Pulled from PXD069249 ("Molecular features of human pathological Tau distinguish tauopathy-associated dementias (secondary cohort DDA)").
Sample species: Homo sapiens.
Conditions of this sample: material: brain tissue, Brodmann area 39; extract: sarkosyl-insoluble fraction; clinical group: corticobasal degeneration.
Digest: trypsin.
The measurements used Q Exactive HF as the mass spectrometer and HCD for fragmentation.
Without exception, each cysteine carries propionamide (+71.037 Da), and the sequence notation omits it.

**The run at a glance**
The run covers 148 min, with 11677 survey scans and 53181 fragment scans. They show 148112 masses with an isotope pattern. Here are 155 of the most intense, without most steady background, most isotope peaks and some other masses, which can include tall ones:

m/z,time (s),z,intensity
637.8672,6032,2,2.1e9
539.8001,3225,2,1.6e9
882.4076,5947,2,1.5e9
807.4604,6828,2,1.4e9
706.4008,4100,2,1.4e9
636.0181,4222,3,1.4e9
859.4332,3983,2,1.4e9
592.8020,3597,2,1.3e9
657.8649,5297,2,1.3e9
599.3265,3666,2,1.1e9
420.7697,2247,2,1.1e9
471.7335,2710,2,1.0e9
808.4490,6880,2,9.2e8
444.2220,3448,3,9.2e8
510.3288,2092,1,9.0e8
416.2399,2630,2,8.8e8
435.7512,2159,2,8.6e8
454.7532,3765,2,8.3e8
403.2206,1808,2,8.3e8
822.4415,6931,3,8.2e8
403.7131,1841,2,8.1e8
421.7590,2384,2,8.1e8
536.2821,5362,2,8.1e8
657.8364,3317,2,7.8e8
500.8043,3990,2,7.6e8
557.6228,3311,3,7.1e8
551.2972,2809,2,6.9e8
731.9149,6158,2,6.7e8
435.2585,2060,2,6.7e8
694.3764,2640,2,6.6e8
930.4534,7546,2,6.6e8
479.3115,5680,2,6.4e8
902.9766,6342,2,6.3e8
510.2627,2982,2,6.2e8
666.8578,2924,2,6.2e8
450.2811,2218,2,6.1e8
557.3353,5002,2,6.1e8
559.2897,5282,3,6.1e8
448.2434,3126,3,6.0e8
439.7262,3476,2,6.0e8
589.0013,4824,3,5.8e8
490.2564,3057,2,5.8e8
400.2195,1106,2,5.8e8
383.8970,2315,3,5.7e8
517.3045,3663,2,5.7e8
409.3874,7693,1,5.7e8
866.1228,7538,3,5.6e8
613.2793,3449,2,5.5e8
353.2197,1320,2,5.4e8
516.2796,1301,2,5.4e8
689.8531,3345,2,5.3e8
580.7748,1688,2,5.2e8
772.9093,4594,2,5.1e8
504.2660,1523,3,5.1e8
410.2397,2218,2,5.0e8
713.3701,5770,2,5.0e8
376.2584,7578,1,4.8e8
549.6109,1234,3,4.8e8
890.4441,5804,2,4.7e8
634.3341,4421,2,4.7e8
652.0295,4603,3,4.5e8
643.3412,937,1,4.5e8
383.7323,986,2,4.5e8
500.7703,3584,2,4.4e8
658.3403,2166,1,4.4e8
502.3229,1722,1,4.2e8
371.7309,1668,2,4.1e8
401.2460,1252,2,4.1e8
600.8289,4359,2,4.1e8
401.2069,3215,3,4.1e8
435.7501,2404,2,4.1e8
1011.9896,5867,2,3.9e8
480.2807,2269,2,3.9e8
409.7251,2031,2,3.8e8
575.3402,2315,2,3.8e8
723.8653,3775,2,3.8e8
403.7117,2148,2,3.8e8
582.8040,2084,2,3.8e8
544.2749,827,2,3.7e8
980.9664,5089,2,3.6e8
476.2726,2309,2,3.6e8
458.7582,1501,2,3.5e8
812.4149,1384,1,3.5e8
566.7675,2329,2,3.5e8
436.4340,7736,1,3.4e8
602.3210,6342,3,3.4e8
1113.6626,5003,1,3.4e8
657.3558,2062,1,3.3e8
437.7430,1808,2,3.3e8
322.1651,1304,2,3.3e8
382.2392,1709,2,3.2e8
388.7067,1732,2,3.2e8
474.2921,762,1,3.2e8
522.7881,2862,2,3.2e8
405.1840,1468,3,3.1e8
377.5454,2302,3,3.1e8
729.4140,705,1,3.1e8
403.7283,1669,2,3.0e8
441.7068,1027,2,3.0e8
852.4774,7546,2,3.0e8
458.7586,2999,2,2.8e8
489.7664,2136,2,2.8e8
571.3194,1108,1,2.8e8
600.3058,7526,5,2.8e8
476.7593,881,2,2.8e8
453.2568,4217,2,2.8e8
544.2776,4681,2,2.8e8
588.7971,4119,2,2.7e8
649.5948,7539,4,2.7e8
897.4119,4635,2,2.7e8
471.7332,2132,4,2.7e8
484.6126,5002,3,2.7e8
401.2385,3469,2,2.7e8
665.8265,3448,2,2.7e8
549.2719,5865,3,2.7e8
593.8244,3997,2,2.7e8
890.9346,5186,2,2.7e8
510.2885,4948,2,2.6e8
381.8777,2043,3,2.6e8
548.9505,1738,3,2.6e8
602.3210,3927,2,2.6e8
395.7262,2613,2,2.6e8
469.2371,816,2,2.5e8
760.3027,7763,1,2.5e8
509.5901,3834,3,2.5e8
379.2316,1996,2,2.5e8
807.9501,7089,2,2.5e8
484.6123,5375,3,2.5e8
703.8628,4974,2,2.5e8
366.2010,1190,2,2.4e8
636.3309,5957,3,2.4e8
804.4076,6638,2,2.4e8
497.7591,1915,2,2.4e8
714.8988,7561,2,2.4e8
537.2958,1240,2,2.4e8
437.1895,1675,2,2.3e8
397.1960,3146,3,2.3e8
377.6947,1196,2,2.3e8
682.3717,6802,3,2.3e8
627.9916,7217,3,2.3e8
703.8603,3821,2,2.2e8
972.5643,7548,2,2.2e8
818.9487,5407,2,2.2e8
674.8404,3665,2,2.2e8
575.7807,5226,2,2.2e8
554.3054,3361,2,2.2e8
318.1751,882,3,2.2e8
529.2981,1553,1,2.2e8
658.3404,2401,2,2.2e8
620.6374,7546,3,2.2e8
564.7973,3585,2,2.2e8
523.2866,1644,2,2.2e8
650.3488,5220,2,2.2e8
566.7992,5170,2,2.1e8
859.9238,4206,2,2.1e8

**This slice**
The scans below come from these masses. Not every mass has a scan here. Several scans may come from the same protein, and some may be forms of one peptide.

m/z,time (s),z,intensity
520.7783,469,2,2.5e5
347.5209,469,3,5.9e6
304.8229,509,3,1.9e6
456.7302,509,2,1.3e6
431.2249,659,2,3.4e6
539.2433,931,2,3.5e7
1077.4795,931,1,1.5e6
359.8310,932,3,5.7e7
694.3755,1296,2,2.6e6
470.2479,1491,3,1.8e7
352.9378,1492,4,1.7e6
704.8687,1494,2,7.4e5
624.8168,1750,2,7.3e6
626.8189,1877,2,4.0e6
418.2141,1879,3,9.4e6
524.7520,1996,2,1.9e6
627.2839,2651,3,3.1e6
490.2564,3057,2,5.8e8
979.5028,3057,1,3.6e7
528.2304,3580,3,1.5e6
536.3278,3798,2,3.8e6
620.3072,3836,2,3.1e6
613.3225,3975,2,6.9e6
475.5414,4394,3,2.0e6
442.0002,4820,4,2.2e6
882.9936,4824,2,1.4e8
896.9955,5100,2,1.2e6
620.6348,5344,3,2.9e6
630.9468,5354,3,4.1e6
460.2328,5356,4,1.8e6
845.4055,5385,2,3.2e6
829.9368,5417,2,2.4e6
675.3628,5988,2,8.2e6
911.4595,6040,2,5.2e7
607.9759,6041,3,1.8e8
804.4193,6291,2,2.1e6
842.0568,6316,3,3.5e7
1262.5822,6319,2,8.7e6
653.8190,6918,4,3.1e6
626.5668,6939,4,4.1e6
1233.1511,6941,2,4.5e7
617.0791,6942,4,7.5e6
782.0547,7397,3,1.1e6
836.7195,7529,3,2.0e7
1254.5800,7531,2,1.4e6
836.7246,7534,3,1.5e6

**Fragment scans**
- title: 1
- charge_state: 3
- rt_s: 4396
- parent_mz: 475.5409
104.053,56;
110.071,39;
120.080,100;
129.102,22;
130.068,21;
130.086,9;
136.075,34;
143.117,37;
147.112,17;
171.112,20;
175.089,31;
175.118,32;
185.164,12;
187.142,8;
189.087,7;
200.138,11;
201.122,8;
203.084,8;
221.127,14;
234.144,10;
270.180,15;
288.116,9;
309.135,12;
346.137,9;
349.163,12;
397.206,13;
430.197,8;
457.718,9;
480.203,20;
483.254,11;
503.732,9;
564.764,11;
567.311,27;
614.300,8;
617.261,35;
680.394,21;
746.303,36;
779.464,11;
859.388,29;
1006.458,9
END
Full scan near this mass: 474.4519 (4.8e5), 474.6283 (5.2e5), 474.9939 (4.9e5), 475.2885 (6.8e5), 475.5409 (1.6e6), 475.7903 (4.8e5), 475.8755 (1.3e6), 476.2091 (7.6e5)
Interpretation: MADTFLEHMCR
Confidence in the match: 99%
Assigned peaks: {"104.053": "Imm-M", "110.071": "Imm-H", "120.080": "Imm-F", "175.118": "y1", "203.084": "b2", "288.116": "int ADT", "309.135": "y4 2+", "349.163": "y2", "430.197": "y6 2+", "480.203": "y3", "503.732": "y7 2+", "617.261": "y4", "746.303": "y5", "859.388": "y6", "1006.458": "y7"}

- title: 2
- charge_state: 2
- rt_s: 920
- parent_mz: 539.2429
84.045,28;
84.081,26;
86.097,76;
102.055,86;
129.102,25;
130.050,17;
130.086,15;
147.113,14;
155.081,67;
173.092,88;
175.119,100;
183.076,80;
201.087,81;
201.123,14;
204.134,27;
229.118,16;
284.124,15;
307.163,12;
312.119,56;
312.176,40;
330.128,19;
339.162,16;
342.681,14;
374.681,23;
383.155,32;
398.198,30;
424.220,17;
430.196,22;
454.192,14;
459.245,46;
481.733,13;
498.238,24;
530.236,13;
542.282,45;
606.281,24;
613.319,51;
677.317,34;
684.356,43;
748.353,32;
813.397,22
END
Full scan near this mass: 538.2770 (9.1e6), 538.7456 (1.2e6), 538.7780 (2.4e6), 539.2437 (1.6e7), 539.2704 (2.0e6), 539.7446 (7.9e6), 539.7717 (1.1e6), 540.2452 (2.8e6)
Interpretation: EAEAAM(ox)FHR
Confidence in the match: 99%
Assigned peaks: {"84.045": "Imm-E-H2O", "102.055": "a1", "173.092": "a2", "175.119": "y1", "183.076": "b2-H2O", "201.087": "b2", "307.163": "y5-CH4SO 2+", "312.119": "b3-H2O", "312.176": "y2", "330.128": "b3", "339.162": "y5 2+", "342.681": "y6-CH4SO 2+", "374.681": "y6 2+", "383.155": "b4-H2O", "430.196": "y7-H2O 2+", "454.192": "b5-H2O", "459.245": "y3", "530.236": "parent-H2O 2+", "542.282": "y4-CH4SO", "606.281": "y4", "613.319": "y5-CH4SO", "677.317": "y5", "684.356": "y6-CH4SO", "748.353": "y6", "813.397": "y7-CH4SO"}

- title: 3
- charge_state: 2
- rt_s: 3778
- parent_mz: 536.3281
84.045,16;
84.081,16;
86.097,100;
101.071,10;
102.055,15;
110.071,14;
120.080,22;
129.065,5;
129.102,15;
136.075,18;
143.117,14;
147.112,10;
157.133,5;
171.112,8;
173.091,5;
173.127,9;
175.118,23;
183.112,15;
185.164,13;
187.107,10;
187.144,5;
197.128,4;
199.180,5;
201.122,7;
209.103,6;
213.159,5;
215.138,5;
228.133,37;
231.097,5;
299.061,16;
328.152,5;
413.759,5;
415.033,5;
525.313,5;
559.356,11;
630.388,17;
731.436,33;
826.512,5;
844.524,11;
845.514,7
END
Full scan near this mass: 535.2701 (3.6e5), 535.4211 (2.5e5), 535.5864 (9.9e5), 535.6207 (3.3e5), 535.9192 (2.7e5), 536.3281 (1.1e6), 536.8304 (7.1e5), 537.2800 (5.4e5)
Interpretation: GAVLTATVLAR
Confidence in the match: 99%
Assigned peaks: {"86.097": "Imm-L/I", "101.071": "a2", "129.065": "b2", "143.117": "int AV-CO", "171.112": "int AV", "173.091": "int TA", "173.127": "int TV-CO", "175.118": "y1", "183.112": "int TV-H2O", "185.164": "int VL-CO", "187.144": "int LT-CO", "197.128": "int LT-H2O", "201.122": "int TV", "213.159": "int VL", "215.138": "int LT", "228.133": "b3", "413.759": "y8-H2O 2+", "559.356": "y5", "630.388": "y6", "731.436": "y7", "844.524": "y8"}

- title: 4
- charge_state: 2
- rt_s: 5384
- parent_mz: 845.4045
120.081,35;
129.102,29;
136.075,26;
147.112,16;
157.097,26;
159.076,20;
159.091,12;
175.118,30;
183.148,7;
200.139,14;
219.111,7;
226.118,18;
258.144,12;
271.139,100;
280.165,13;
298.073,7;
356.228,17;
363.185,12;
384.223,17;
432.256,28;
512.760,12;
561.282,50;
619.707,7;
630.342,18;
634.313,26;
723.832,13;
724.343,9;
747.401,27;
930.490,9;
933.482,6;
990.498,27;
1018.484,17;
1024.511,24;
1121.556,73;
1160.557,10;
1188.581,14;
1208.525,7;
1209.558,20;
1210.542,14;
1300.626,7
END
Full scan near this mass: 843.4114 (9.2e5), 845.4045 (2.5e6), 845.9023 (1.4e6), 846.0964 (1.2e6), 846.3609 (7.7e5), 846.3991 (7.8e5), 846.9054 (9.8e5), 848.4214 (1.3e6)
Interpretation: GVNLPGAAVDLPAVSEK + an iron(III) ion in place of three protons (+52.911 Da) (site open)
Confidence in the match: 40%
Assigned peaks: {"129.102": "a2", "147.112": "y1", "157.097": "b2", "226.118": "int PGA", "258.144": "y2-H2O", "271.139": "b3", "356.228": "a4", "363.185": "y3", "384.223": "b4", "630.342": "y6", "1210.542": "b13-H2O"}

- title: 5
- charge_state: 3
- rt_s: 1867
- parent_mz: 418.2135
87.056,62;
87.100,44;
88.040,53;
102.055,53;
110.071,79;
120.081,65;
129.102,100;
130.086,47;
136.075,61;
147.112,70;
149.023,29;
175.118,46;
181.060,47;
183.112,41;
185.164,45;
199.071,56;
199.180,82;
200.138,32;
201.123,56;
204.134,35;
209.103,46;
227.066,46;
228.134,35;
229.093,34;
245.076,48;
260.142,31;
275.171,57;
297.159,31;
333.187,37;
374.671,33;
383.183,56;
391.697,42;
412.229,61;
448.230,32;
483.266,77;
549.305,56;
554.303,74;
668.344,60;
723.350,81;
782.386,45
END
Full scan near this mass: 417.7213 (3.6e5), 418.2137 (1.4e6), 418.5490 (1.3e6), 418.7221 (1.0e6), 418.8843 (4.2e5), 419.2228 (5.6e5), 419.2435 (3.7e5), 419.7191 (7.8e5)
Interpretation: EDLLNNAAHAGK
Confidence in the match: 99%
Assigned peaks: {"87.056": "Imm-N", "88.040": "Imm-D", "102.055": "a1", "110.071": "Imm-H", "129.102": "y1-H2O", "130.086": "y1-NH3", "147.112": "y1", "200.138": "int LN-CO", "204.134": "y2", "209.103": "int AH", "227.066": "b2-H2O", "228.134": "int LN", "229.093": "int NN", "245.076": "b2", "275.171": "y3", "383.183": "y8-NH3 2+", "391.697": "y8 2+", "412.229": "y4", "483.266": "y5", "554.303": "y6", "668.344": "y7", "782.386": "y8"}

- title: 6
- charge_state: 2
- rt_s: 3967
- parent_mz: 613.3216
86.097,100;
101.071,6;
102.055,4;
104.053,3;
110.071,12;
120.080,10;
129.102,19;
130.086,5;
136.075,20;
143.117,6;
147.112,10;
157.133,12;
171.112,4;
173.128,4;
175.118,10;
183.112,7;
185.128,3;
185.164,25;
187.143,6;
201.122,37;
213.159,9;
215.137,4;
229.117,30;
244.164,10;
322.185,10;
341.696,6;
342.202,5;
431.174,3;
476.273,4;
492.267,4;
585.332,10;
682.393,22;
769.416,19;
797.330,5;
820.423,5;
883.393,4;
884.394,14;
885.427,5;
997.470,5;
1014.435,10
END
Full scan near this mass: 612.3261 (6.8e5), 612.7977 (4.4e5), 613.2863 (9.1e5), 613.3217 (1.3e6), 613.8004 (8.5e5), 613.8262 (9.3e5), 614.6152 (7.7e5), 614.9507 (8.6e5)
Interpretation: LDIDSPPIT(fo)AR
Confidence in the match: 85%
Assigned peaks: {"86.097": "Imm-L/I", "175.118": "y1", "201.122": "a2", "229.117": "b2", "341.696": "y6 2+", "342.202": "b3", "431.174": "int DIDS", "585.332": "y5", "769.416": "y7"}

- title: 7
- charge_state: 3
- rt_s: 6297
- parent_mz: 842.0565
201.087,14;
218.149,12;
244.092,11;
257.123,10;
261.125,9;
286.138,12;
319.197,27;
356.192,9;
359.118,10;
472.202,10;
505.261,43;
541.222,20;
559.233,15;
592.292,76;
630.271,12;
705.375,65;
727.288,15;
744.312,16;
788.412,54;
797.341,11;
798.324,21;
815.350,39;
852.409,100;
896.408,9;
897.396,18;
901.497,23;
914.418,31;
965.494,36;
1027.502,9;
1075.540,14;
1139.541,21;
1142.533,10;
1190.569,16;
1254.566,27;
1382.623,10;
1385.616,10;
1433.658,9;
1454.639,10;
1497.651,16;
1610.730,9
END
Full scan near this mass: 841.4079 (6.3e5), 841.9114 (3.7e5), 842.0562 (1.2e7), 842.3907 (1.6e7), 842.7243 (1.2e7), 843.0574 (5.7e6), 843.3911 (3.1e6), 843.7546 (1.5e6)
Interpretation: AEGSDVANAVLDGADCIM(ox)LSGETAK
Confidence in the match: 99%
Assigned peaks: {"201.087": "b2", "218.149": "y2", "244.092": "int DGA", "257.123": "int ANA", "261.125": "int IM(ox)", "286.138": "int DVA", "319.197": "y3", "356.192": "int VANA", "359.118": "int DGAD", "505.261": "y5", "541.222": "b6-H2O", "559.233": "b6", "592.292": "y6", "630.271": "b7", "705.375": "y7", "727.288": "b8-NH3", "744.312": "b8", "788.412": "y8-CH4SO", "797.341": "b9-H2O", "798.324": "b9-NH3", "815.350": "b9", "852.409": "y8", "896.408": "b10-H2O", "897.396": "b10-NH3", "901.497": "y9-CH4SO", "914.418": "b10", "965.494": "y9", "1027.502": "b11", "1075.540": "y10-CH4SO", "1139.541": "y10", "1142.533": "b12", "1190.569": "y11-CH4SO", "1254.566": "y11", "1382.623": "y13", "1385.616": "b15", "1433.658": "y14-CH4SO", "1497.651": "y14", "1610.730": "y15"}

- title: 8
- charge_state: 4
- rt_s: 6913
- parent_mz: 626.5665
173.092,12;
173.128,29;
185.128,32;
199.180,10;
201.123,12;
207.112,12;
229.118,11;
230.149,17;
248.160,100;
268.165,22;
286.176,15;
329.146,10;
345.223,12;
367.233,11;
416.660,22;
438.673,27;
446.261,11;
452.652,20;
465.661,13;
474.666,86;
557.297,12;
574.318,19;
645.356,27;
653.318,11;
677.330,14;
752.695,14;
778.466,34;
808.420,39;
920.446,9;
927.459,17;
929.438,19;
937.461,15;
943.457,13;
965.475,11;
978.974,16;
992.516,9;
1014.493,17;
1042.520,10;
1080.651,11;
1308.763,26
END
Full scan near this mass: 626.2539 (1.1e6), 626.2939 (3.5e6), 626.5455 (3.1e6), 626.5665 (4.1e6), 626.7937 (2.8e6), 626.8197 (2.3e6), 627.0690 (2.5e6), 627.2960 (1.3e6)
Interpretation: TATESFASDPILYRPVAVALDTK and a potassium ion in place of a proton (+37.956 Da), position not fixed by the fragments
Confidence in the match: 40%
Assigned peaks: {"173.092": "b2", "230.149": "y2-H2O", "248.160": "y2", "268.165": "int PVA", "367.233": "int PVAV", "778.466": "y14 2+", "920.446": "b17-H2O 2+", "929.438": "b17 2+", "978.974": "b18 2+", "1014.493": "b19 2+"}

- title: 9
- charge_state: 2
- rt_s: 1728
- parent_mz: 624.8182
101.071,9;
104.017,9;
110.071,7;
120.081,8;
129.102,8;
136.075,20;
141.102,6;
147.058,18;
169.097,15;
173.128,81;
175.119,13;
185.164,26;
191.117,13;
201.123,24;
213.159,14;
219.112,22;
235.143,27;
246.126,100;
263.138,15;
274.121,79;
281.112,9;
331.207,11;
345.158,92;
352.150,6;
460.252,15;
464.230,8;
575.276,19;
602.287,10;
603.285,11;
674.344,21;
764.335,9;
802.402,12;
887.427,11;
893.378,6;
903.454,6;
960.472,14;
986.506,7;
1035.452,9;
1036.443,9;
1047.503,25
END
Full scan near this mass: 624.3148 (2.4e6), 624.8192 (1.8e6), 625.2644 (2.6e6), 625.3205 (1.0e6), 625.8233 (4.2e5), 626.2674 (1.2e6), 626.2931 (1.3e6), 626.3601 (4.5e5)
Interpretation: VYVGNLGNNGNK
Confidence in the match: 90%
Assigned peaks: {"129.102": "y1-H2O", "136.075": "Imm-Y", "235.143": "a2", "263.138": "b2", "575.276": "y11 2+", "603.285": "y6", "887.427": "y9", "986.506": "y10"}

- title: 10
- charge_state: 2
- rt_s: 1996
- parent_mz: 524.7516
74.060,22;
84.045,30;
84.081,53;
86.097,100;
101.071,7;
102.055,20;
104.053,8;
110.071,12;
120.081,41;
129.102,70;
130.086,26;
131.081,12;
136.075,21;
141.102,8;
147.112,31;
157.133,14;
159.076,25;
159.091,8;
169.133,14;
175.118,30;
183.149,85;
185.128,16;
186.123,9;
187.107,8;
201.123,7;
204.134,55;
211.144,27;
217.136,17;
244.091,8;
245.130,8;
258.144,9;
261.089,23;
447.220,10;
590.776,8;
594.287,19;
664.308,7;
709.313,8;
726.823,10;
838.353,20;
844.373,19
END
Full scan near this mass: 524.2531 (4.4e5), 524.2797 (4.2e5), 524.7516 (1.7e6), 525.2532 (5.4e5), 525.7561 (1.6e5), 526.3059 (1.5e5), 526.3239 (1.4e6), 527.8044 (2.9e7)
Interpretation: PLEDFGNEK
Confidence in the match: 99%
Assigned peaks: {"84.045": "Imm-E-H2O", "84.081": "Imm-K-NH3", "86.097": "Imm-L/I", "102.055": "Imm-E", "120.081": "Imm-F", "129.102": "y1-H2O", "130.086": "y1-NH3", "147.112": "y1", "183.149": "a2", "211.144": "b2", "244.091": "int NE", "258.144": "y2-H2O", "447.220": "y4", "594.287": "y5", "709.313": "y6", "838.353": "y7"}

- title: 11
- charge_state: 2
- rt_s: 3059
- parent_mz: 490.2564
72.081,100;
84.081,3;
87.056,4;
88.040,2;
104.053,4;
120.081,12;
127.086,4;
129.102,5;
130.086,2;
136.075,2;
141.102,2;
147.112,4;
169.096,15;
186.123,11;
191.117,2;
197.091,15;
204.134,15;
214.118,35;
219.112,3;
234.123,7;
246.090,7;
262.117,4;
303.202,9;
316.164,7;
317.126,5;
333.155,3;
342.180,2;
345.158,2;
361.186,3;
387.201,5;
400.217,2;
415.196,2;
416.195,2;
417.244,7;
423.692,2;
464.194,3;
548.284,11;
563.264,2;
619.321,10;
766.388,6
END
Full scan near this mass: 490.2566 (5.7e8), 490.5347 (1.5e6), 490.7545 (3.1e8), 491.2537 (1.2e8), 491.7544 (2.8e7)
Interpretation: VNFAMNVGK
Confidence in the match: 99%
Assigned peaks: {"72.081": "Imm-V", "84.081": "Imm-K-NH3", "87.056": "Imm-N", "104.053": "Imm-M", "120.081": "Imm-F", "129.102": "y1-H2O", "130.086": "y1-NH3", "147.112": "y1", "186.123": "a2", "191.117": "int FA-CO", "197.091": "b2-NH3", "204.134": "y2", "214.118": "b2", "219.112": "int FA", "234.123": "int NF-CO", "246.090": "int MN", "262.117": "int NF", "303.202": "y3", "317.126": "int AMN", "333.155": "int NFA", "345.158": "int MNV", "361.186": "b3", "400.217": "y4-NH3", "415.196": "b4-NH3", "416.195": "int AMNV", "417.244": "y4", "464.194": "int NFAM", "548.284": "y5", "563.264": "b5", "619.321": "y6", "766.388": "y7"}

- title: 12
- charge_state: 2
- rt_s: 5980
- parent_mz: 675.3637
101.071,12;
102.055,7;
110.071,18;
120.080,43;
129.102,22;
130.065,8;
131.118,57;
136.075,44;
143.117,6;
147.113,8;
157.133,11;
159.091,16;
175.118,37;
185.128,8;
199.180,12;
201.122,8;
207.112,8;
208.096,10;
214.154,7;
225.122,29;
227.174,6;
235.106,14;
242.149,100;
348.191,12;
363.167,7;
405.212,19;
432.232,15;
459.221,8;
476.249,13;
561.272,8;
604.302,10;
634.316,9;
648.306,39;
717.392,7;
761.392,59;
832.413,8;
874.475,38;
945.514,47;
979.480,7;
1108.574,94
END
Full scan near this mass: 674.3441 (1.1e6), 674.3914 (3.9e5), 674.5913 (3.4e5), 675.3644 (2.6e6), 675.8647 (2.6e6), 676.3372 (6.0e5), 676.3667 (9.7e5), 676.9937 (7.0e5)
Interpretation: LQYAIISEAWR
Confidence in the match: 99%
Assigned peaks: {"101.071": "Imm-Q", "102.055": "Imm-E", "136.075": "Imm-Y", "157.133": "int AI-CO", "159.091": "Imm-W", "175.118": "y1", "185.128": "int AI", "199.180": "int II-CO", "201.122": "int IS", "207.112": "int YA-CO", "214.154": "a2", "225.122": "b2-NH3", "227.174": "int II", "235.106": "int YA", "242.149": "b2", "348.191": "int YAI", "363.167": "int QYA", "405.212": "b3", "432.232": "y3", "459.221": "b4-NH3", "476.249": "b4", "561.272": "y4", "648.306": "y5", "761.392": "y6", "874.475": "y7", "945.514": "y8", "1108.574": "y9"}

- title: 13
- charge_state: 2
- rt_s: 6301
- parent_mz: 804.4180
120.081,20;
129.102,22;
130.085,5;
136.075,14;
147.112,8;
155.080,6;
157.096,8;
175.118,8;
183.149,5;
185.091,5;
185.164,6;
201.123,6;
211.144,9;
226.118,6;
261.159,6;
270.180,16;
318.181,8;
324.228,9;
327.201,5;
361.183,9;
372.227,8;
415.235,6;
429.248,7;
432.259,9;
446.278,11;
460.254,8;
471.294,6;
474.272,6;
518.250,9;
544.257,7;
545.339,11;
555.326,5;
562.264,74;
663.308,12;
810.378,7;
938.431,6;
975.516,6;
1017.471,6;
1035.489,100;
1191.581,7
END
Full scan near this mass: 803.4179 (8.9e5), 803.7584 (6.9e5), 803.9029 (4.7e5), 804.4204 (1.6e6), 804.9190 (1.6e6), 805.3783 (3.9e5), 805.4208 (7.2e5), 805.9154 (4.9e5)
Interpretation: GVLFGVPGAFTPGCSK
Confidence in the match: 99%
Assigned peaks: {"120.081": "Imm-F", "129.102": "a2", "130.085": "y1-NH3", "147.112": "y1", "155.080": "int PG", "157.096": "b2", "226.118": "int PGA", "261.159": "int LF", "270.180": "b3", "318.181": "int LFG", "474.272": "b5", "518.250": "y10 2+", "544.257": "y5-H2O", "555.326": "b6-H2O", "562.264": "y5", "663.308": "y6", "810.378": "y7", "938.431": "y9", "1017.471": "y10-H2O", "1035.489": "y10", "1191.581": "y12"}

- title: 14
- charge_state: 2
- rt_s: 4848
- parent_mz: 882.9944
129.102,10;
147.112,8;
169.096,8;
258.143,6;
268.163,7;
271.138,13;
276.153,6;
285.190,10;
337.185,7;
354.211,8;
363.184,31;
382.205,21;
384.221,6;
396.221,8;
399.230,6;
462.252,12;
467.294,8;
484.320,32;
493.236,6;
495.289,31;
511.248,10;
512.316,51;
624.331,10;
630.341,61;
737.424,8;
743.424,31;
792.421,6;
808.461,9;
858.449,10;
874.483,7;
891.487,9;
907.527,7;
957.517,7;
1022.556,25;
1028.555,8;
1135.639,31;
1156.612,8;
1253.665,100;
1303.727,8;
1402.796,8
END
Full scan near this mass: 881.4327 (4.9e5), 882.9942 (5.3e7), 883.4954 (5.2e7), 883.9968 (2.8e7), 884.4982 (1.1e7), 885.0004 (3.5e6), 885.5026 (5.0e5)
Interpretation: KGVNLPGAAVDLPAVSEK
Confidence in the match: 99%
Assigned peaks: {"129.102": "y1-H2O", "147.112": "y1", "169.096": "b2-NH3", "258.143": "y2-H2O", "268.163": "b3-NH3", "271.138": "int GVN", "276.153": "y2", "285.190": "b3", "363.184": "y3", "382.205": "b4-NH3", "384.221": "int GVNL", "396.221": "b9-NH3 2+", "399.230": "b4", "462.252": "y4", "484.320": "a5", "495.289": "b5-NH3", "511.248": "int PGAAVD", "512.316": "b5", "630.341": "y6", "737.424": "b8", "743.424": "y7", "808.461": "b9", "858.449": "y8", "874.483": "parent-NH3 2+", "907.527": "b10", "957.517": "y9", "1022.556": "b11", "1028.555": "y10", "1135.639": "b12", "1156.612": "y12", "1253.665": "y13", "1303.727": "b14", "1402.796": "b15"}

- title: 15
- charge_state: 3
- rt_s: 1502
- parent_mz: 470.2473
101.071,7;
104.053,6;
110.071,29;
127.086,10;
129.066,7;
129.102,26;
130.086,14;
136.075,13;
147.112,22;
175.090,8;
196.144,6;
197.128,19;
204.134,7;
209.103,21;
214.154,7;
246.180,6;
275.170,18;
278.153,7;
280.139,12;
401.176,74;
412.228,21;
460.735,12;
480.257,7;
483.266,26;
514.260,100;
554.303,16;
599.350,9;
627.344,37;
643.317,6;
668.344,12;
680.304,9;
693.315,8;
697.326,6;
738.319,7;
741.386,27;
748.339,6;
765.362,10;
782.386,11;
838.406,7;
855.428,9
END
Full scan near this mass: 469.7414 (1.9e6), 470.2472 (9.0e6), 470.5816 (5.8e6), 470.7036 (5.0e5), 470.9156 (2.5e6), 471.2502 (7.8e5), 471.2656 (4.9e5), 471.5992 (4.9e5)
Against scan 5, this peptide measures about 156.10 Da heavier. Recurring here: that scan's y1, y2, y3, y4, y5, y6, y7 and y8. Shifted by that mass: scan 5's b2 to 401.176 (b3 here).
Interpretation: REDLLNNAAHAGK
Confidence in the match: 99%
Assigned peaks: {"101.071": "int AG-CO", "110.071": "Imm-H", "129.066": "int AG", "129.102": "y1-H2O", "130.086": "y1-NH3", "147.112": "y1", "204.134": "y2", "209.103": "int AH", "275.170": "y3", "280.139": "int AAH", "401.176": "b3", "412.228": "y4", "483.266": "y5", "514.260": "b4", "554.303": "y6", "599.350": "a5", "627.344": "b5", "668.344": "y7", "741.386": "b6", "765.362": "y8-NH3", "782.386": "y8", "838.406": "b7-NH3", "855.428": "b7"}

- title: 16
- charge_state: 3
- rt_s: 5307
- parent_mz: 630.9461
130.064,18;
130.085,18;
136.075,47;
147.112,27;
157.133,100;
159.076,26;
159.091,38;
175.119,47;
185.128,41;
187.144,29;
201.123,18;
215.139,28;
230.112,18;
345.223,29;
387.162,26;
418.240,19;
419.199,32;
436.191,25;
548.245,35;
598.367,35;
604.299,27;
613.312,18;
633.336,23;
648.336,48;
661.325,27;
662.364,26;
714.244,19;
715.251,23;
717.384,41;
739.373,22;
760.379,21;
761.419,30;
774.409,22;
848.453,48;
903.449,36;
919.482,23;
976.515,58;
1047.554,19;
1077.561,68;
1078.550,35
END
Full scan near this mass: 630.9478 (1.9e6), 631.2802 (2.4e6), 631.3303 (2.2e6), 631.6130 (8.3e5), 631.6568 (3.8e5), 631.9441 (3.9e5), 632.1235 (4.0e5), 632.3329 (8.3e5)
Interpretation: no confident match

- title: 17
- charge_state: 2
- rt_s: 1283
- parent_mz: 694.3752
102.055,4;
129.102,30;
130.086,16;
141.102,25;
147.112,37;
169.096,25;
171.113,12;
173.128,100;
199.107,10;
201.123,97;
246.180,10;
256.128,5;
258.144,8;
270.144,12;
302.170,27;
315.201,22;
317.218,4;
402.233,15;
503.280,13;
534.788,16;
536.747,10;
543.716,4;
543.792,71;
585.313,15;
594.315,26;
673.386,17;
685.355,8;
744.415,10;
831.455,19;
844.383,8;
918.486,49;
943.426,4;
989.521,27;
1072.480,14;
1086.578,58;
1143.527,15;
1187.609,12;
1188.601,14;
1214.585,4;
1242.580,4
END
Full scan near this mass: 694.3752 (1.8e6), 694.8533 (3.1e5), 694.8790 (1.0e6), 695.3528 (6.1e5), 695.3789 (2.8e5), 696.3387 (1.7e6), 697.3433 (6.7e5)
Interpretation: unassigned

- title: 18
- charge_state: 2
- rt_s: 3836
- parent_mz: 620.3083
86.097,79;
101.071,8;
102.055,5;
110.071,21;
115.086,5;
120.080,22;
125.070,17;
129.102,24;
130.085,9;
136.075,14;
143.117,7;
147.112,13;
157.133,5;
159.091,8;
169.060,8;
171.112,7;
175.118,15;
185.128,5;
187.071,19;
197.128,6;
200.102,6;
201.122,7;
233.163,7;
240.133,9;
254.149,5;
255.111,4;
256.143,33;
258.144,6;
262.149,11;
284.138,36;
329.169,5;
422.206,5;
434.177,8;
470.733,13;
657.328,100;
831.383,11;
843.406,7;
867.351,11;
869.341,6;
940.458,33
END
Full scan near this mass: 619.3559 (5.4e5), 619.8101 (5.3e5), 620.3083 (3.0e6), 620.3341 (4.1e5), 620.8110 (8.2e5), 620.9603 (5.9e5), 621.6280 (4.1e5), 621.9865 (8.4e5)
Interpretation: EGIPWPEQQR
Confidence in the match: 99%
Assigned peaks: {"86.097": "Imm-L/I", "101.071": "Imm-Q", "102.055": "a1", "143.117": "int GI-CO", "159.091": "Imm-W", "169.060": "b2-H2O", "171.112": "int GI", "175.118": "y1", "187.071": "b2", "256.143": "int PW-CO", "284.138": "int PW", "329.169": "y5 2+", "422.206": "y6 2+", "470.733": "y7 2+", "657.328": "y5", "843.406": "y6", "940.458": "y7"}

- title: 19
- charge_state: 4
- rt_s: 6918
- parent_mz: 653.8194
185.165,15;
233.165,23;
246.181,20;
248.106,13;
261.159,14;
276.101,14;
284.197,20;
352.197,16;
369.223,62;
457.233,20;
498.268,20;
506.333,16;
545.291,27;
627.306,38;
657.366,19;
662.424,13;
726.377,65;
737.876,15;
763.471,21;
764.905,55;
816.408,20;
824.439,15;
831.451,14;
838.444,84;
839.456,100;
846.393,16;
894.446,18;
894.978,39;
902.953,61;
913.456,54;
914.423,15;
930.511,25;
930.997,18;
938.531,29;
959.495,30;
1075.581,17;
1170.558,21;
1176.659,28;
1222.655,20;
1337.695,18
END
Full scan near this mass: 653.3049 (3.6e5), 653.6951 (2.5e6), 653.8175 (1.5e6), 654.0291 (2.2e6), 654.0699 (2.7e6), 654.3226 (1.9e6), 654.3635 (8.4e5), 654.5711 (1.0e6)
Interpretation: CTASNFLGTATHDFHVIVEEPPR
Confidence in the match: 99%
Assigned peaks: {"233.165": "int FL-CO", "248.106": "a2", "261.159": "int FL", "276.101": "b2", "352.197": "y3-NH3", "369.223": "y3", "498.268": "y4", "627.306": "y5", "726.377": "y6", "737.876": "y12 2+", "839.456": "y7", "894.446": "y16-NH3 2+", "902.953": "y16 2+", "938.531": "y8", "959.495": "y17 2+", "1075.581": "y9", "1222.655": "y10", "1337.695": "y11"}
Another precursor seems to contribute: VAIFGGTHGNELTGVFLVK [z=3] - y2 246.181, b3 284.197, y4 506.333, y6 662.424, y7 763.471, y11 1176.659

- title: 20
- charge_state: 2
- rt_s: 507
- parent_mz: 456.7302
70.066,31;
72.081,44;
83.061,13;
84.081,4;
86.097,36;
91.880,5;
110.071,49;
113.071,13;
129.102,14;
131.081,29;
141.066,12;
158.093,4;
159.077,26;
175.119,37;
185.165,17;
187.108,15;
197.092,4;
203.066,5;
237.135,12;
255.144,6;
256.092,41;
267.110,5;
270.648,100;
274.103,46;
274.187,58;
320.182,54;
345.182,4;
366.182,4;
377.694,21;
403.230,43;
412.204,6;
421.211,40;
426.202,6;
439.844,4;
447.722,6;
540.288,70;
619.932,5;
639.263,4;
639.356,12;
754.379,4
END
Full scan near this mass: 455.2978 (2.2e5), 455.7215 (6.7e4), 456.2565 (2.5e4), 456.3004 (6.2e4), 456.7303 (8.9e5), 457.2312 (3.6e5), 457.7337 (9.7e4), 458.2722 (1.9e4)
Interpretation: ASDVHEVR
Confidence in the match: 99%
Assigned peaks: {"72.081": "Imm-V", "110.071": "Imm-H", "131.081": "a2", "141.066": "b2-H2O", "158.093": "y1-NH3", "159.077": "b2", "175.119": "y1", "203.066": "int SD", "237.135": "int VH", "256.092": "b3-H2O", "267.110": "int HE", "270.648": "y4 2+", "274.103": "b3", "274.187": "y2", "320.182": "y5 2+", "377.694": "y6 2+", "403.230": "y3", "412.204": "y7-H2O 2+", "421.211": "y7 2+", "447.722": "parent-H2O 2+", "540.288": "y4", "639.356": "y5", "754.379": "y6"}

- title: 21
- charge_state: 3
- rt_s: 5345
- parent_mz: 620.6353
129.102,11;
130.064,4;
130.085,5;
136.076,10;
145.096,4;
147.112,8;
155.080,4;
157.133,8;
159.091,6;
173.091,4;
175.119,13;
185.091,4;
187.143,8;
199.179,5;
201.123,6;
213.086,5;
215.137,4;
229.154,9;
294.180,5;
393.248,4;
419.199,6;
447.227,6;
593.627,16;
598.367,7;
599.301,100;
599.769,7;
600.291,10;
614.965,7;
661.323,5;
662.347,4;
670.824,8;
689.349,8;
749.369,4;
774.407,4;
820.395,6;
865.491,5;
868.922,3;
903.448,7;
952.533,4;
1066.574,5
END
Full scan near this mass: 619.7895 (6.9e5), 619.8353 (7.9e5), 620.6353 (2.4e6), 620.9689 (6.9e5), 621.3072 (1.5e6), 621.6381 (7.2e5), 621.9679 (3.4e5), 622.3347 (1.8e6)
Interpretation: RFDEILEASDGIM(ox)VAR, carrying a sodium ion in place of a proton (+21.982 Da) at an undetermined site
Confidence in the match: 40%
Assigned peaks: {"175.119": "y1", "419.199": "b3", "599.301": "parent-CH4SO 3+", "599.769": "b10 2+", "600.291": "y11 2+", "661.323": "b5", "774.407": "b6", "903.448": "b7"}

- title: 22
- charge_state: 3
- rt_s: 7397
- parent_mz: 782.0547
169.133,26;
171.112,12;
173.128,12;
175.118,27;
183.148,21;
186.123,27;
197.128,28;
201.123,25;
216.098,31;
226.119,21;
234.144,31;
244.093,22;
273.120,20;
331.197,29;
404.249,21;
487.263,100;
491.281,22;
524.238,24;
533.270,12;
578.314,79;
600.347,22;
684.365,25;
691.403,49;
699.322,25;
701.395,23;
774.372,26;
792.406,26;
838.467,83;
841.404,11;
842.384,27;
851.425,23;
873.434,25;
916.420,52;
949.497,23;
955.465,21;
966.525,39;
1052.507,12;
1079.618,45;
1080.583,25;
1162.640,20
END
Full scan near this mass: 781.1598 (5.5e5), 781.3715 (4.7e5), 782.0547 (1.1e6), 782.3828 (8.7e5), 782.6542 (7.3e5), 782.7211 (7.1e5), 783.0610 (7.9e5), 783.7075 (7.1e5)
Interpretation: VAMQDATAQMAM(ox)LQFISSGLSK
Confidence in the match: 70%
Other candidates: VAMQDATAQM(ox)AMLQFISSGLSK, probability 20%
Positional isomers that this scan does not fully resolve.
Assigned peaks (top candidate): {"171.112": "b2", "173.128": "int IS-CO", "201.123": "int IS", "216.098": "int QD-CO", "234.144": "y2", "244.093": "int QD", "404.249": "y4", "491.281": "y5", "578.314": "y6", "691.403": "y7", "838.467": "y8", "916.420": "b9", "949.497": "y9-NH3", "966.525": "y9", "1079.618": "y10", "1162.640": "y11-CH4SO"}

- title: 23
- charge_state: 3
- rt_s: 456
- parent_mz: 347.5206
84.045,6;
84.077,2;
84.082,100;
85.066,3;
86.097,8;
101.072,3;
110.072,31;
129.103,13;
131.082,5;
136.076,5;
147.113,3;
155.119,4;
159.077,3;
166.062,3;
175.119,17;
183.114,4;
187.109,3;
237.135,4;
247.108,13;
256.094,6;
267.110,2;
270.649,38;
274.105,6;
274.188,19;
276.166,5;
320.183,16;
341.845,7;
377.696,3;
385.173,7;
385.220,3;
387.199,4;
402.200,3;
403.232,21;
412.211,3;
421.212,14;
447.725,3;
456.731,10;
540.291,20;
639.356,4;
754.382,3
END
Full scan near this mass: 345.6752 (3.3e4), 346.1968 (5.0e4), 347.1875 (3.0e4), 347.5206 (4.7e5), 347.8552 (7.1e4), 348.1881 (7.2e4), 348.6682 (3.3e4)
Compared with scan 20, this peptide measures about 128.09 Da heavier. Shared peaks include that scan's y3, y4, y4 2+, y5, y5 2+, y6, y6 2+ and y7 2+. Moved by the same mass: scan 20's b3 to 402.200 (b4 here).
Interpretation: KASDVHEVR
Confidence in the match: 99%
Assigned peaks: {"84.045": "Imm-E-H2O", "84.082": "Imm-K-NH3", "110.072": "Imm-H", "131.082": "int AS-CO", "159.077": "int AS", "175.119": "y1", "183.114": "b2-NH3", "237.135": "int VH", "256.094": "int ASD-H2O", "267.110": "int HE", "270.649": "y4 2+", "274.105": "int ASD", "274.188": "y2", "320.183": "y5 2+", "341.845": "parent-NH3 3+", "377.696": "y6 2+", "385.173": "b4-NH3", "385.220": "y3-H2O", "402.200": "b4", "403.232": "y3", "412.211": "y7-H2O 2+", "421.212": "y7 2+", "447.725": "y8-H2O 2+", "456.731": "y8 2+", "540.291": "y4", "639.356": "y5", "754.382": "y6"}

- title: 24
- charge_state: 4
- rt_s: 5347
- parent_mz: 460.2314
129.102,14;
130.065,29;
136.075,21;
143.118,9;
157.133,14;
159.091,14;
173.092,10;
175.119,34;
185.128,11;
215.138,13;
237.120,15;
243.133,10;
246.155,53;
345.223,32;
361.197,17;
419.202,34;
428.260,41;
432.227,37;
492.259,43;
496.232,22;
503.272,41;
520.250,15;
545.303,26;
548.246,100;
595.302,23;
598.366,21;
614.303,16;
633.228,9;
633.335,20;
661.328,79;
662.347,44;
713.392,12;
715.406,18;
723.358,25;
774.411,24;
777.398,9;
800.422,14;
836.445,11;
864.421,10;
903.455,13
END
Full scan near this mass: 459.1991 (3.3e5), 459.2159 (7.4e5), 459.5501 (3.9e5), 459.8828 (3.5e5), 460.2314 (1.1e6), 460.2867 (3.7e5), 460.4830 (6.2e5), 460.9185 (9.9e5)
Interpretation: RFDEILEASDGIM(ox)VAR
Confidence in the match: 99%
Assigned peaks: {"175.119": "y1", "215.138": "int EI-CO", "243.133": "int EI", "246.155": "y2", "345.223": "y3", "419.202": "b3", "428.260": "y4-CH4SO", "492.259": "y4", "520.250": "a4", "548.246": "b4", "598.366": "y6-CH4SO", "633.335": "a5", "661.328": "b5", "713.392": "y7-CH4SO", "774.411": "b6", "800.422": "y8-CH4SO", "864.421": "y8", "903.455": "b7"}
Another precursor seems to contribute: HVGMAVAGLLADAR [z=3] - b5 496.232, y5 545.303, b6 595.302, y7 715.406, b8 723.358, b9 836.445

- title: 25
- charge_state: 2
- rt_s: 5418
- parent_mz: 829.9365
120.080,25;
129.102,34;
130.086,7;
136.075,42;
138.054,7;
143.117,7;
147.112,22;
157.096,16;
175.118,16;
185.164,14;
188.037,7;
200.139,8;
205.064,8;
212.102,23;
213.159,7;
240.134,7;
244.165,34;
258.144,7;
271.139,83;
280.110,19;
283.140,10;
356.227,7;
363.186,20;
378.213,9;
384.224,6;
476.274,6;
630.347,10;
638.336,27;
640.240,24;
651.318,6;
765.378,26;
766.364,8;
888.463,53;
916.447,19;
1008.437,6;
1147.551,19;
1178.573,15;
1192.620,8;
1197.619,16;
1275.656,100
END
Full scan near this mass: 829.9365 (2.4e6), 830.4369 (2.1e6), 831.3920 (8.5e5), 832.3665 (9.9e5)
Compared with scan 14, the neutral mass is about 106.12 Da lighter. Shared peaks include that scan's y1, y3 and y6. Shifted by that mass: that scan's b11 to 916.447 (b10 here), b14 to 1197.619 (b13 here).
Interpretation: GVNLPGAAVDLPAVSEK with a sodium ion in place of a proton (+21.982 Da); the site is not settled
Confidence in the match: 90%
Assigned peaks: {"129.102": "a2", "130.086": "y1-NH3", "147.112": "y1", "157.096": "b2", "258.144": "y2-H2O", "271.139": "b3", "356.227": "a4", "363.186": "y3", "384.224": "b4", "630.347": "y6", "638.336": "y13 2+", "916.447": "b10", "1197.619": "b13", "1275.656": "y13"}

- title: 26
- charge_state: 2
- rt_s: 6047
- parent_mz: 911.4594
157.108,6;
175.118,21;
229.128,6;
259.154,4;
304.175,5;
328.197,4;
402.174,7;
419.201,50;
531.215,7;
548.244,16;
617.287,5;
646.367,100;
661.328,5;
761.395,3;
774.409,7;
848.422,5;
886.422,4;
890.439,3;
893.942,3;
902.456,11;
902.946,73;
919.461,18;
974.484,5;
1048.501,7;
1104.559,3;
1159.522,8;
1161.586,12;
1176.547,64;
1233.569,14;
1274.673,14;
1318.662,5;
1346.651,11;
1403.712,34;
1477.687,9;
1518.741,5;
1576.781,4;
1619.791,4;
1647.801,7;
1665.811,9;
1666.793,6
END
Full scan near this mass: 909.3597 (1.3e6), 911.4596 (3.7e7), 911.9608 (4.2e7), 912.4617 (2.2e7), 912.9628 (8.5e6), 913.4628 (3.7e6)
Against scan 24, the neutral mass is about 15.99 Da lighter. The peaks in common include scan 24's b3, b4, b5, b6 and y1. Moved by the same mass: that scan's y8 to 848.422.
Interpretation: RFDEILEASDGIMVAR
Confidence in the match: 99%
Assigned peaks: {"157.108": "y1-H2O", "175.118": "y1", "229.128": "y2-NH3", "304.175": "b2", "328.197": "y3-NH3", "402.174": "b3-NH3", "419.201": "b3", "531.215": "b4-NH3", "548.244": "b4", "617.287": "b11 2+", "646.367": "y6", "661.328": "b5", "761.395": "y7", "774.409": "b6", "848.422": "y8", "886.422": "b7-NH3", "902.456": "parent-H2O 2+", "902.946": "parent-NH3 2+", "919.461": "y9", "974.484": "b8", "1048.501": "y10", "1159.522": "b10-NH3", "1161.586": "y11", "1176.547": "b10", "1233.569": "b11", "1274.673": "y12", "1318.662": "a12", "1346.651": "b12", "1403.712": "y13", "1477.687": "b13", "1518.741": "y14", "1619.791": "a15", "1647.801": "b15", "1665.811": "y15"}

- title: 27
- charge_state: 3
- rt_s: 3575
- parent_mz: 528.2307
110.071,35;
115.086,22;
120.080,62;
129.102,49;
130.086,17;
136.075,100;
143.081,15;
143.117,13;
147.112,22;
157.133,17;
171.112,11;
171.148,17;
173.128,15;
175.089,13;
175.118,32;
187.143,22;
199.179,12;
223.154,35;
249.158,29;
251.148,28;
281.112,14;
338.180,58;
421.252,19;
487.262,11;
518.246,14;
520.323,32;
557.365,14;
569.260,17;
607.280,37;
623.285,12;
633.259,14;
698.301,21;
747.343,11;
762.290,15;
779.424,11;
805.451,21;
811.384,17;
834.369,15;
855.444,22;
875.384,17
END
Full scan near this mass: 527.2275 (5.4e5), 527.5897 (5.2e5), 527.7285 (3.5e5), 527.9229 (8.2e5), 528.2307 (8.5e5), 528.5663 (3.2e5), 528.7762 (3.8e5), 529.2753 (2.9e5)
Interpretation: AAMADTFLEHM(ox)CR
Confidence in the match: 75%
Assigned peaks: {"110.071": "Imm-H", "115.086": "a2", "120.080": "Imm-F", "143.081": "b2", "175.089": "y2 2+", "175.118": "y1", "569.260": "y4-CH4SO", "633.259": "y4", "698.301": "y5-CH4SO", "762.290": "y5", "811.384": "y6-CH4SO", "875.384": "y6"}

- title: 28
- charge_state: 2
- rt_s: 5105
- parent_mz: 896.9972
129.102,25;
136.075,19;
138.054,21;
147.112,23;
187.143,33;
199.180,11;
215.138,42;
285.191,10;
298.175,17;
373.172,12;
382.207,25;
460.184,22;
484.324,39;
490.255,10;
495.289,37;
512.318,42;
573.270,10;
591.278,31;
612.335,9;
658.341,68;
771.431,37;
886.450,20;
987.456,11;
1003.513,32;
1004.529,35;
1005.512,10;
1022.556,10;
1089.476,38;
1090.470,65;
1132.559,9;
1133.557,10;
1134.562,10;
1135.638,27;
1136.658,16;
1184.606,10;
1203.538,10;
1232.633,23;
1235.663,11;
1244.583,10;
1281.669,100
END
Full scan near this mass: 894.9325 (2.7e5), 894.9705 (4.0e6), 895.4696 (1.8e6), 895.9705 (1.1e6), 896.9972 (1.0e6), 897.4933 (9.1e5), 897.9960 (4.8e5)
Interpretation: KGVNLPGAAVDLPAVS(fo)EK
Confidence in the match: 40%
Assigned peaks: {"129.102": "y1-H2O", "147.112": "y1", "285.191": "b3", "373.172": "y3-H2O", "382.207": "b4-NH3", "484.324": "a5", "490.255": "y4", "495.289": "b5-NH3", "512.318": "b5", "658.341": "y6", "771.431": "y7", "886.450": "y8", "1022.556": "b11", "1135.638": "b12", "1184.606": "y12", "1281.669": "y13"}

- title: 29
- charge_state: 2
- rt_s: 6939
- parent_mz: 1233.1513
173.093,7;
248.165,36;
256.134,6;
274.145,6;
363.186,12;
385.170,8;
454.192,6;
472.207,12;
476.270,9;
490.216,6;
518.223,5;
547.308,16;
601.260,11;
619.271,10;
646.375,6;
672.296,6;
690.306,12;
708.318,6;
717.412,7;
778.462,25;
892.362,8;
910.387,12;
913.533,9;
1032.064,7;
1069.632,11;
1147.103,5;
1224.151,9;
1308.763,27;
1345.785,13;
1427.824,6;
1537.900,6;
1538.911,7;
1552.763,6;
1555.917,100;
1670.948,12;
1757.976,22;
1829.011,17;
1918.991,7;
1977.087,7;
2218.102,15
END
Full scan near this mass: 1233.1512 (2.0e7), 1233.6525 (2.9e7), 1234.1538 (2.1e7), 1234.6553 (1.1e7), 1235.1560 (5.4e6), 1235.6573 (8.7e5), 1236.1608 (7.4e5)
Interpretation: TATESFASDPILYRPVAVALDTK
Confidence in the match: 99%
Assigned peaks: {"173.093": "b2", "363.186": "y3", "385.170": "b4-H2O", "472.207": "b5-H2O", "476.270": "y4", "490.216": "b5", "547.308": "y5", "619.271": "b6-H2O", "646.375": "y6", "690.306": "b7-H2O", "708.318": "b7", "717.412": "y7", "778.462": "y14 2+", "892.362": "b9-H2O", "910.387": "b9", "913.533": "y9", "1032.064": "y19 2+", "1069.632": "y10", "1147.103": "y21 2+", "1224.151": "parent-H2O 2+", "1345.785": "y12", "1537.900": "y14-H2O", "1538.911": "y14-H2O isotope", "1552.763": "b14", "1555.917": "y14", "1670.948": "y15", "1757.976": "y16", "1829.011": "y17", "1918.991": "b18"}

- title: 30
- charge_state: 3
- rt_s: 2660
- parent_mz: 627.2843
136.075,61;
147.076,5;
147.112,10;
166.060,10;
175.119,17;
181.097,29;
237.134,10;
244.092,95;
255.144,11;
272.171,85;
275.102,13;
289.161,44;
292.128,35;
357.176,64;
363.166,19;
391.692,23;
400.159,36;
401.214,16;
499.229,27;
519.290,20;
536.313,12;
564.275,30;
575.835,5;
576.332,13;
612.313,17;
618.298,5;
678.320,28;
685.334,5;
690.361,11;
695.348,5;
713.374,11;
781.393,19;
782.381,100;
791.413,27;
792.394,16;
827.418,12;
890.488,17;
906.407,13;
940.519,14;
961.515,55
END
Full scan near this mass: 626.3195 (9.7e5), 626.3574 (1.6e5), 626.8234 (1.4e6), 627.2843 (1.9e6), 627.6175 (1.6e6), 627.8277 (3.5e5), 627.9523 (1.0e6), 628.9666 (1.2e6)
Interpretation: FDHVITNM(ox)NNNYEPR
Confidence in the match: 99%
Assigned peaks: {"136.075": "Imm-Y", "175.119": "y1", "255.144": "y2-NH3", "272.171": "y2", "400.159": "b3", "401.214": "y3", "499.229": "b4", "564.275": "y4", "612.313": "b5", "678.320": "y5", "695.348": "b6-H2O", "906.407": "y7"}

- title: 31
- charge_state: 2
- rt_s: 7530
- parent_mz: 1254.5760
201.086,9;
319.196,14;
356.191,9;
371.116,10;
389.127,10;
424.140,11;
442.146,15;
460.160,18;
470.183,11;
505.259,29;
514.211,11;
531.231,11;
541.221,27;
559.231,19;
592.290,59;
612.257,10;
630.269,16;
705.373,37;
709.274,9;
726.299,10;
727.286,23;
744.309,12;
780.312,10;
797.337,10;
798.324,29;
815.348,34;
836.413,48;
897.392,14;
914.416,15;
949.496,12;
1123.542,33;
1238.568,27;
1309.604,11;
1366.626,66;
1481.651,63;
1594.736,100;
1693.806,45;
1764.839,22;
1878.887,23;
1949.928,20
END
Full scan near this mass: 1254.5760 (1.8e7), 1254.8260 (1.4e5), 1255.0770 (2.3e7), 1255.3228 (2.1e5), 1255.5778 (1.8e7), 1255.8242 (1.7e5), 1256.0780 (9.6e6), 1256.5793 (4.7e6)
Against scan 7, this peptide measures about 16.01 Da lighter. Shared peaks include scan 7's b7, b8, b9, b10, y3, y5, y6 and y7. Moved by the same mass: scan 7's y8 to 836.413, y9 to 949.496, y10 to 1123.542, y11 to 1238.568, y13 to 1366.626.
Interpretation: AEGSDVANAVLDGADCIMLSGETAK
Confidence in the match: 99%
Assigned peaks: {"201.086": "b2", "319.196": "y3", "356.191": "int VANA", "389.127": "int EGSD", "460.160": "b5", "505.259": "y5", "541.221": "b6-H2O", "559.231": "b6", "592.290": "y6", "612.257": "b7-H2O", "630.269": "b7", "705.373": "y7", "726.299": "b8-H2O", "727.286": "b8-NH3", "744.309": "b8", "797.337": "b9-H2O", "798.324": "b9-NH3", "815.348": "b9", "836.413": "y8", "897.392": "b10-NH3", "914.416": "b10", "949.496": "y9", "1123.542": "y10", "1238.568": "y11", "1309.604": "y12", "1366.626": "y13", "1481.651": "y14", "1594.736": "y15", "1693.806": "y16", "1764.839": "y17", "1878.887": "y18", "1949.928": "y19"}

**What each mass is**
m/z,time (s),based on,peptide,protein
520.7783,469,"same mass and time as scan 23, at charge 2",KASDVHEVR,PKM
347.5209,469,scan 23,KASDVHEVR,PKM
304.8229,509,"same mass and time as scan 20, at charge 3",ASDVHEVR,PKM
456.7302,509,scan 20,ASDVHEVR,PKM
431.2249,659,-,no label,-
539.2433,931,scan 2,EAEAAM(ox)FHR,a variant or close relative of PKM
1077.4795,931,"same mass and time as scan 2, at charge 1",EAEAAM(ox)FHR,a variant or close relative of PKM
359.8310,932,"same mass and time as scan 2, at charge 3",EAEAAM(ox)FHR,a variant or close relative of PKM
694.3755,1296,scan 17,no label,-
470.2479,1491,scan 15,REDLLNNAAHAGK,ABAT
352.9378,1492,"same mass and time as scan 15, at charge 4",REDLLNNAAHAGK,ABAT
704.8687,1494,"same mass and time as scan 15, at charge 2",REDLLNNAAHAGK,ABAT
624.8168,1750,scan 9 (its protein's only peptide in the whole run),VYVGNLGNNGNK,SRSF3 (rests on one peptide)
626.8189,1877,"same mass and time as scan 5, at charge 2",EDLLNNAAHAGK,ABAT
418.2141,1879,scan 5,EDLLNNAAHAGK,ABAT
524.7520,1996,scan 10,PLEDFGNEK,PPP3CA
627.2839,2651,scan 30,FDHVITNM(ox)NNNYEPR,C1QB
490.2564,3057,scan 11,VNFAMNVGK,PKM
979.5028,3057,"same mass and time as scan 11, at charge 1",VNFAMNVGK,PKM
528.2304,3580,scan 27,AAMADTFLEHM(ox)CR (uncertain),"PKM, if the peptide is right"
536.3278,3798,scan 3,GAVLTATVLAR,ICAM5
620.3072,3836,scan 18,EGIPWPEQQR,ICAM5
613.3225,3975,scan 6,LDIDSPPIT(fo)AR,PKM
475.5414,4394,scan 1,MADTFLEHMCR,PKM
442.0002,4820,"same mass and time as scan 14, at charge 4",KGVNLPGAAVDLPAVSEK,PKM
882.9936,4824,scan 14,KGVNLPGAAVDLPAVSEK,PKM
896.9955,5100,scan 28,KGVNLPGAAVDLPAVS(fo)EK (only a guess),"PKM, if the peptide is right"
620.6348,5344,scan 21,"RFDEILEASDGIM(ox)VAR plus a sodium ion in place of a proton (+21.982 Da), site not determined (only a guess)","PKM, if the peptide is right"
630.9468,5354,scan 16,no label,-
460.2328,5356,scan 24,RFDEILEASDGIM(ox)VAR,PKM
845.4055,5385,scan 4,"GVNLPGAAVDLPAVSEK plus an iron(III) ion in place of three protons (+52.911 Da), site not determined (only a guess)","PKM, if the peptide is right"
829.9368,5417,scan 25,"GVNLPGAAVDLPAVSEK plus a sodium ion in place of a proton (+21.982 Da), site not determined",PKM
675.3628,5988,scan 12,LQYAIISEAWR,CRYL1
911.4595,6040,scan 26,RFDEILEASDGIMVAR,PKM
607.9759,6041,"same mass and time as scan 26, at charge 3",RFDEILEASDGIMVAR,PKM
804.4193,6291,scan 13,GVLFGVPGAFTPGCSK,PRDX5
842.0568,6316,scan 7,AEGSDVANAVLDGADCIM(ox)LSGETAK,PKM
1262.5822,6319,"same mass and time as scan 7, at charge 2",AEGSDVANAVLDGADCIM(ox)LSGETAK,PKM
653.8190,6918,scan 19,CTASNFLGTATHDFHVIVEEPPR,CHL1
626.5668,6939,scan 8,"TATESFASDPILYRPVAVALDTK plus a potassium ion in place of a proton (+37.956 Da), site not determined (only a guess)","PKM, if the peptide is right"
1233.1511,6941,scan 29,TATESFASDPILYRPVAVALDTK,PKM
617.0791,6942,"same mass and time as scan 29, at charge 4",TATESFASDPILYRPVAVALDTK,PKM
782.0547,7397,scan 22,VAMQDATAQMAM(ox)LQFISSGLSK (site uncertain),ACO2
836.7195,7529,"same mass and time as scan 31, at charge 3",AEGSDVANAVLDGADCIMLSGETAK,PKM
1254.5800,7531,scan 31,AEGSDVANAVLDGADCIMLSGETAK,PKM
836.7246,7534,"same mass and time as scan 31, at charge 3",AEGSDVANAVLDGADCIMLSGETAK,PKM

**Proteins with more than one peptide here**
- Scans 1, 2, 6, 7, 11, 14, 20, 23, 24, 25, 26, 29 and 31: 11 peptides of Pyruvate kinase PKM (PKM, P14618) or of its close relatives. Scans 4, 8, 21, 27 and 28 may belong here too.
- Scans 3 and 18: 2 peptides of Intercellular adhesion molecule 5 (ICAM5, Q9UMF0). These scans cover residues 178-188 and 705-714 of its 924 residues.
- Scans 5 and 15: 2 peptides of 4-aminobutyrate aminotransferase, mitochondrial (ABAT, P80404). These scans cover residues 401-413 of its 500 residues.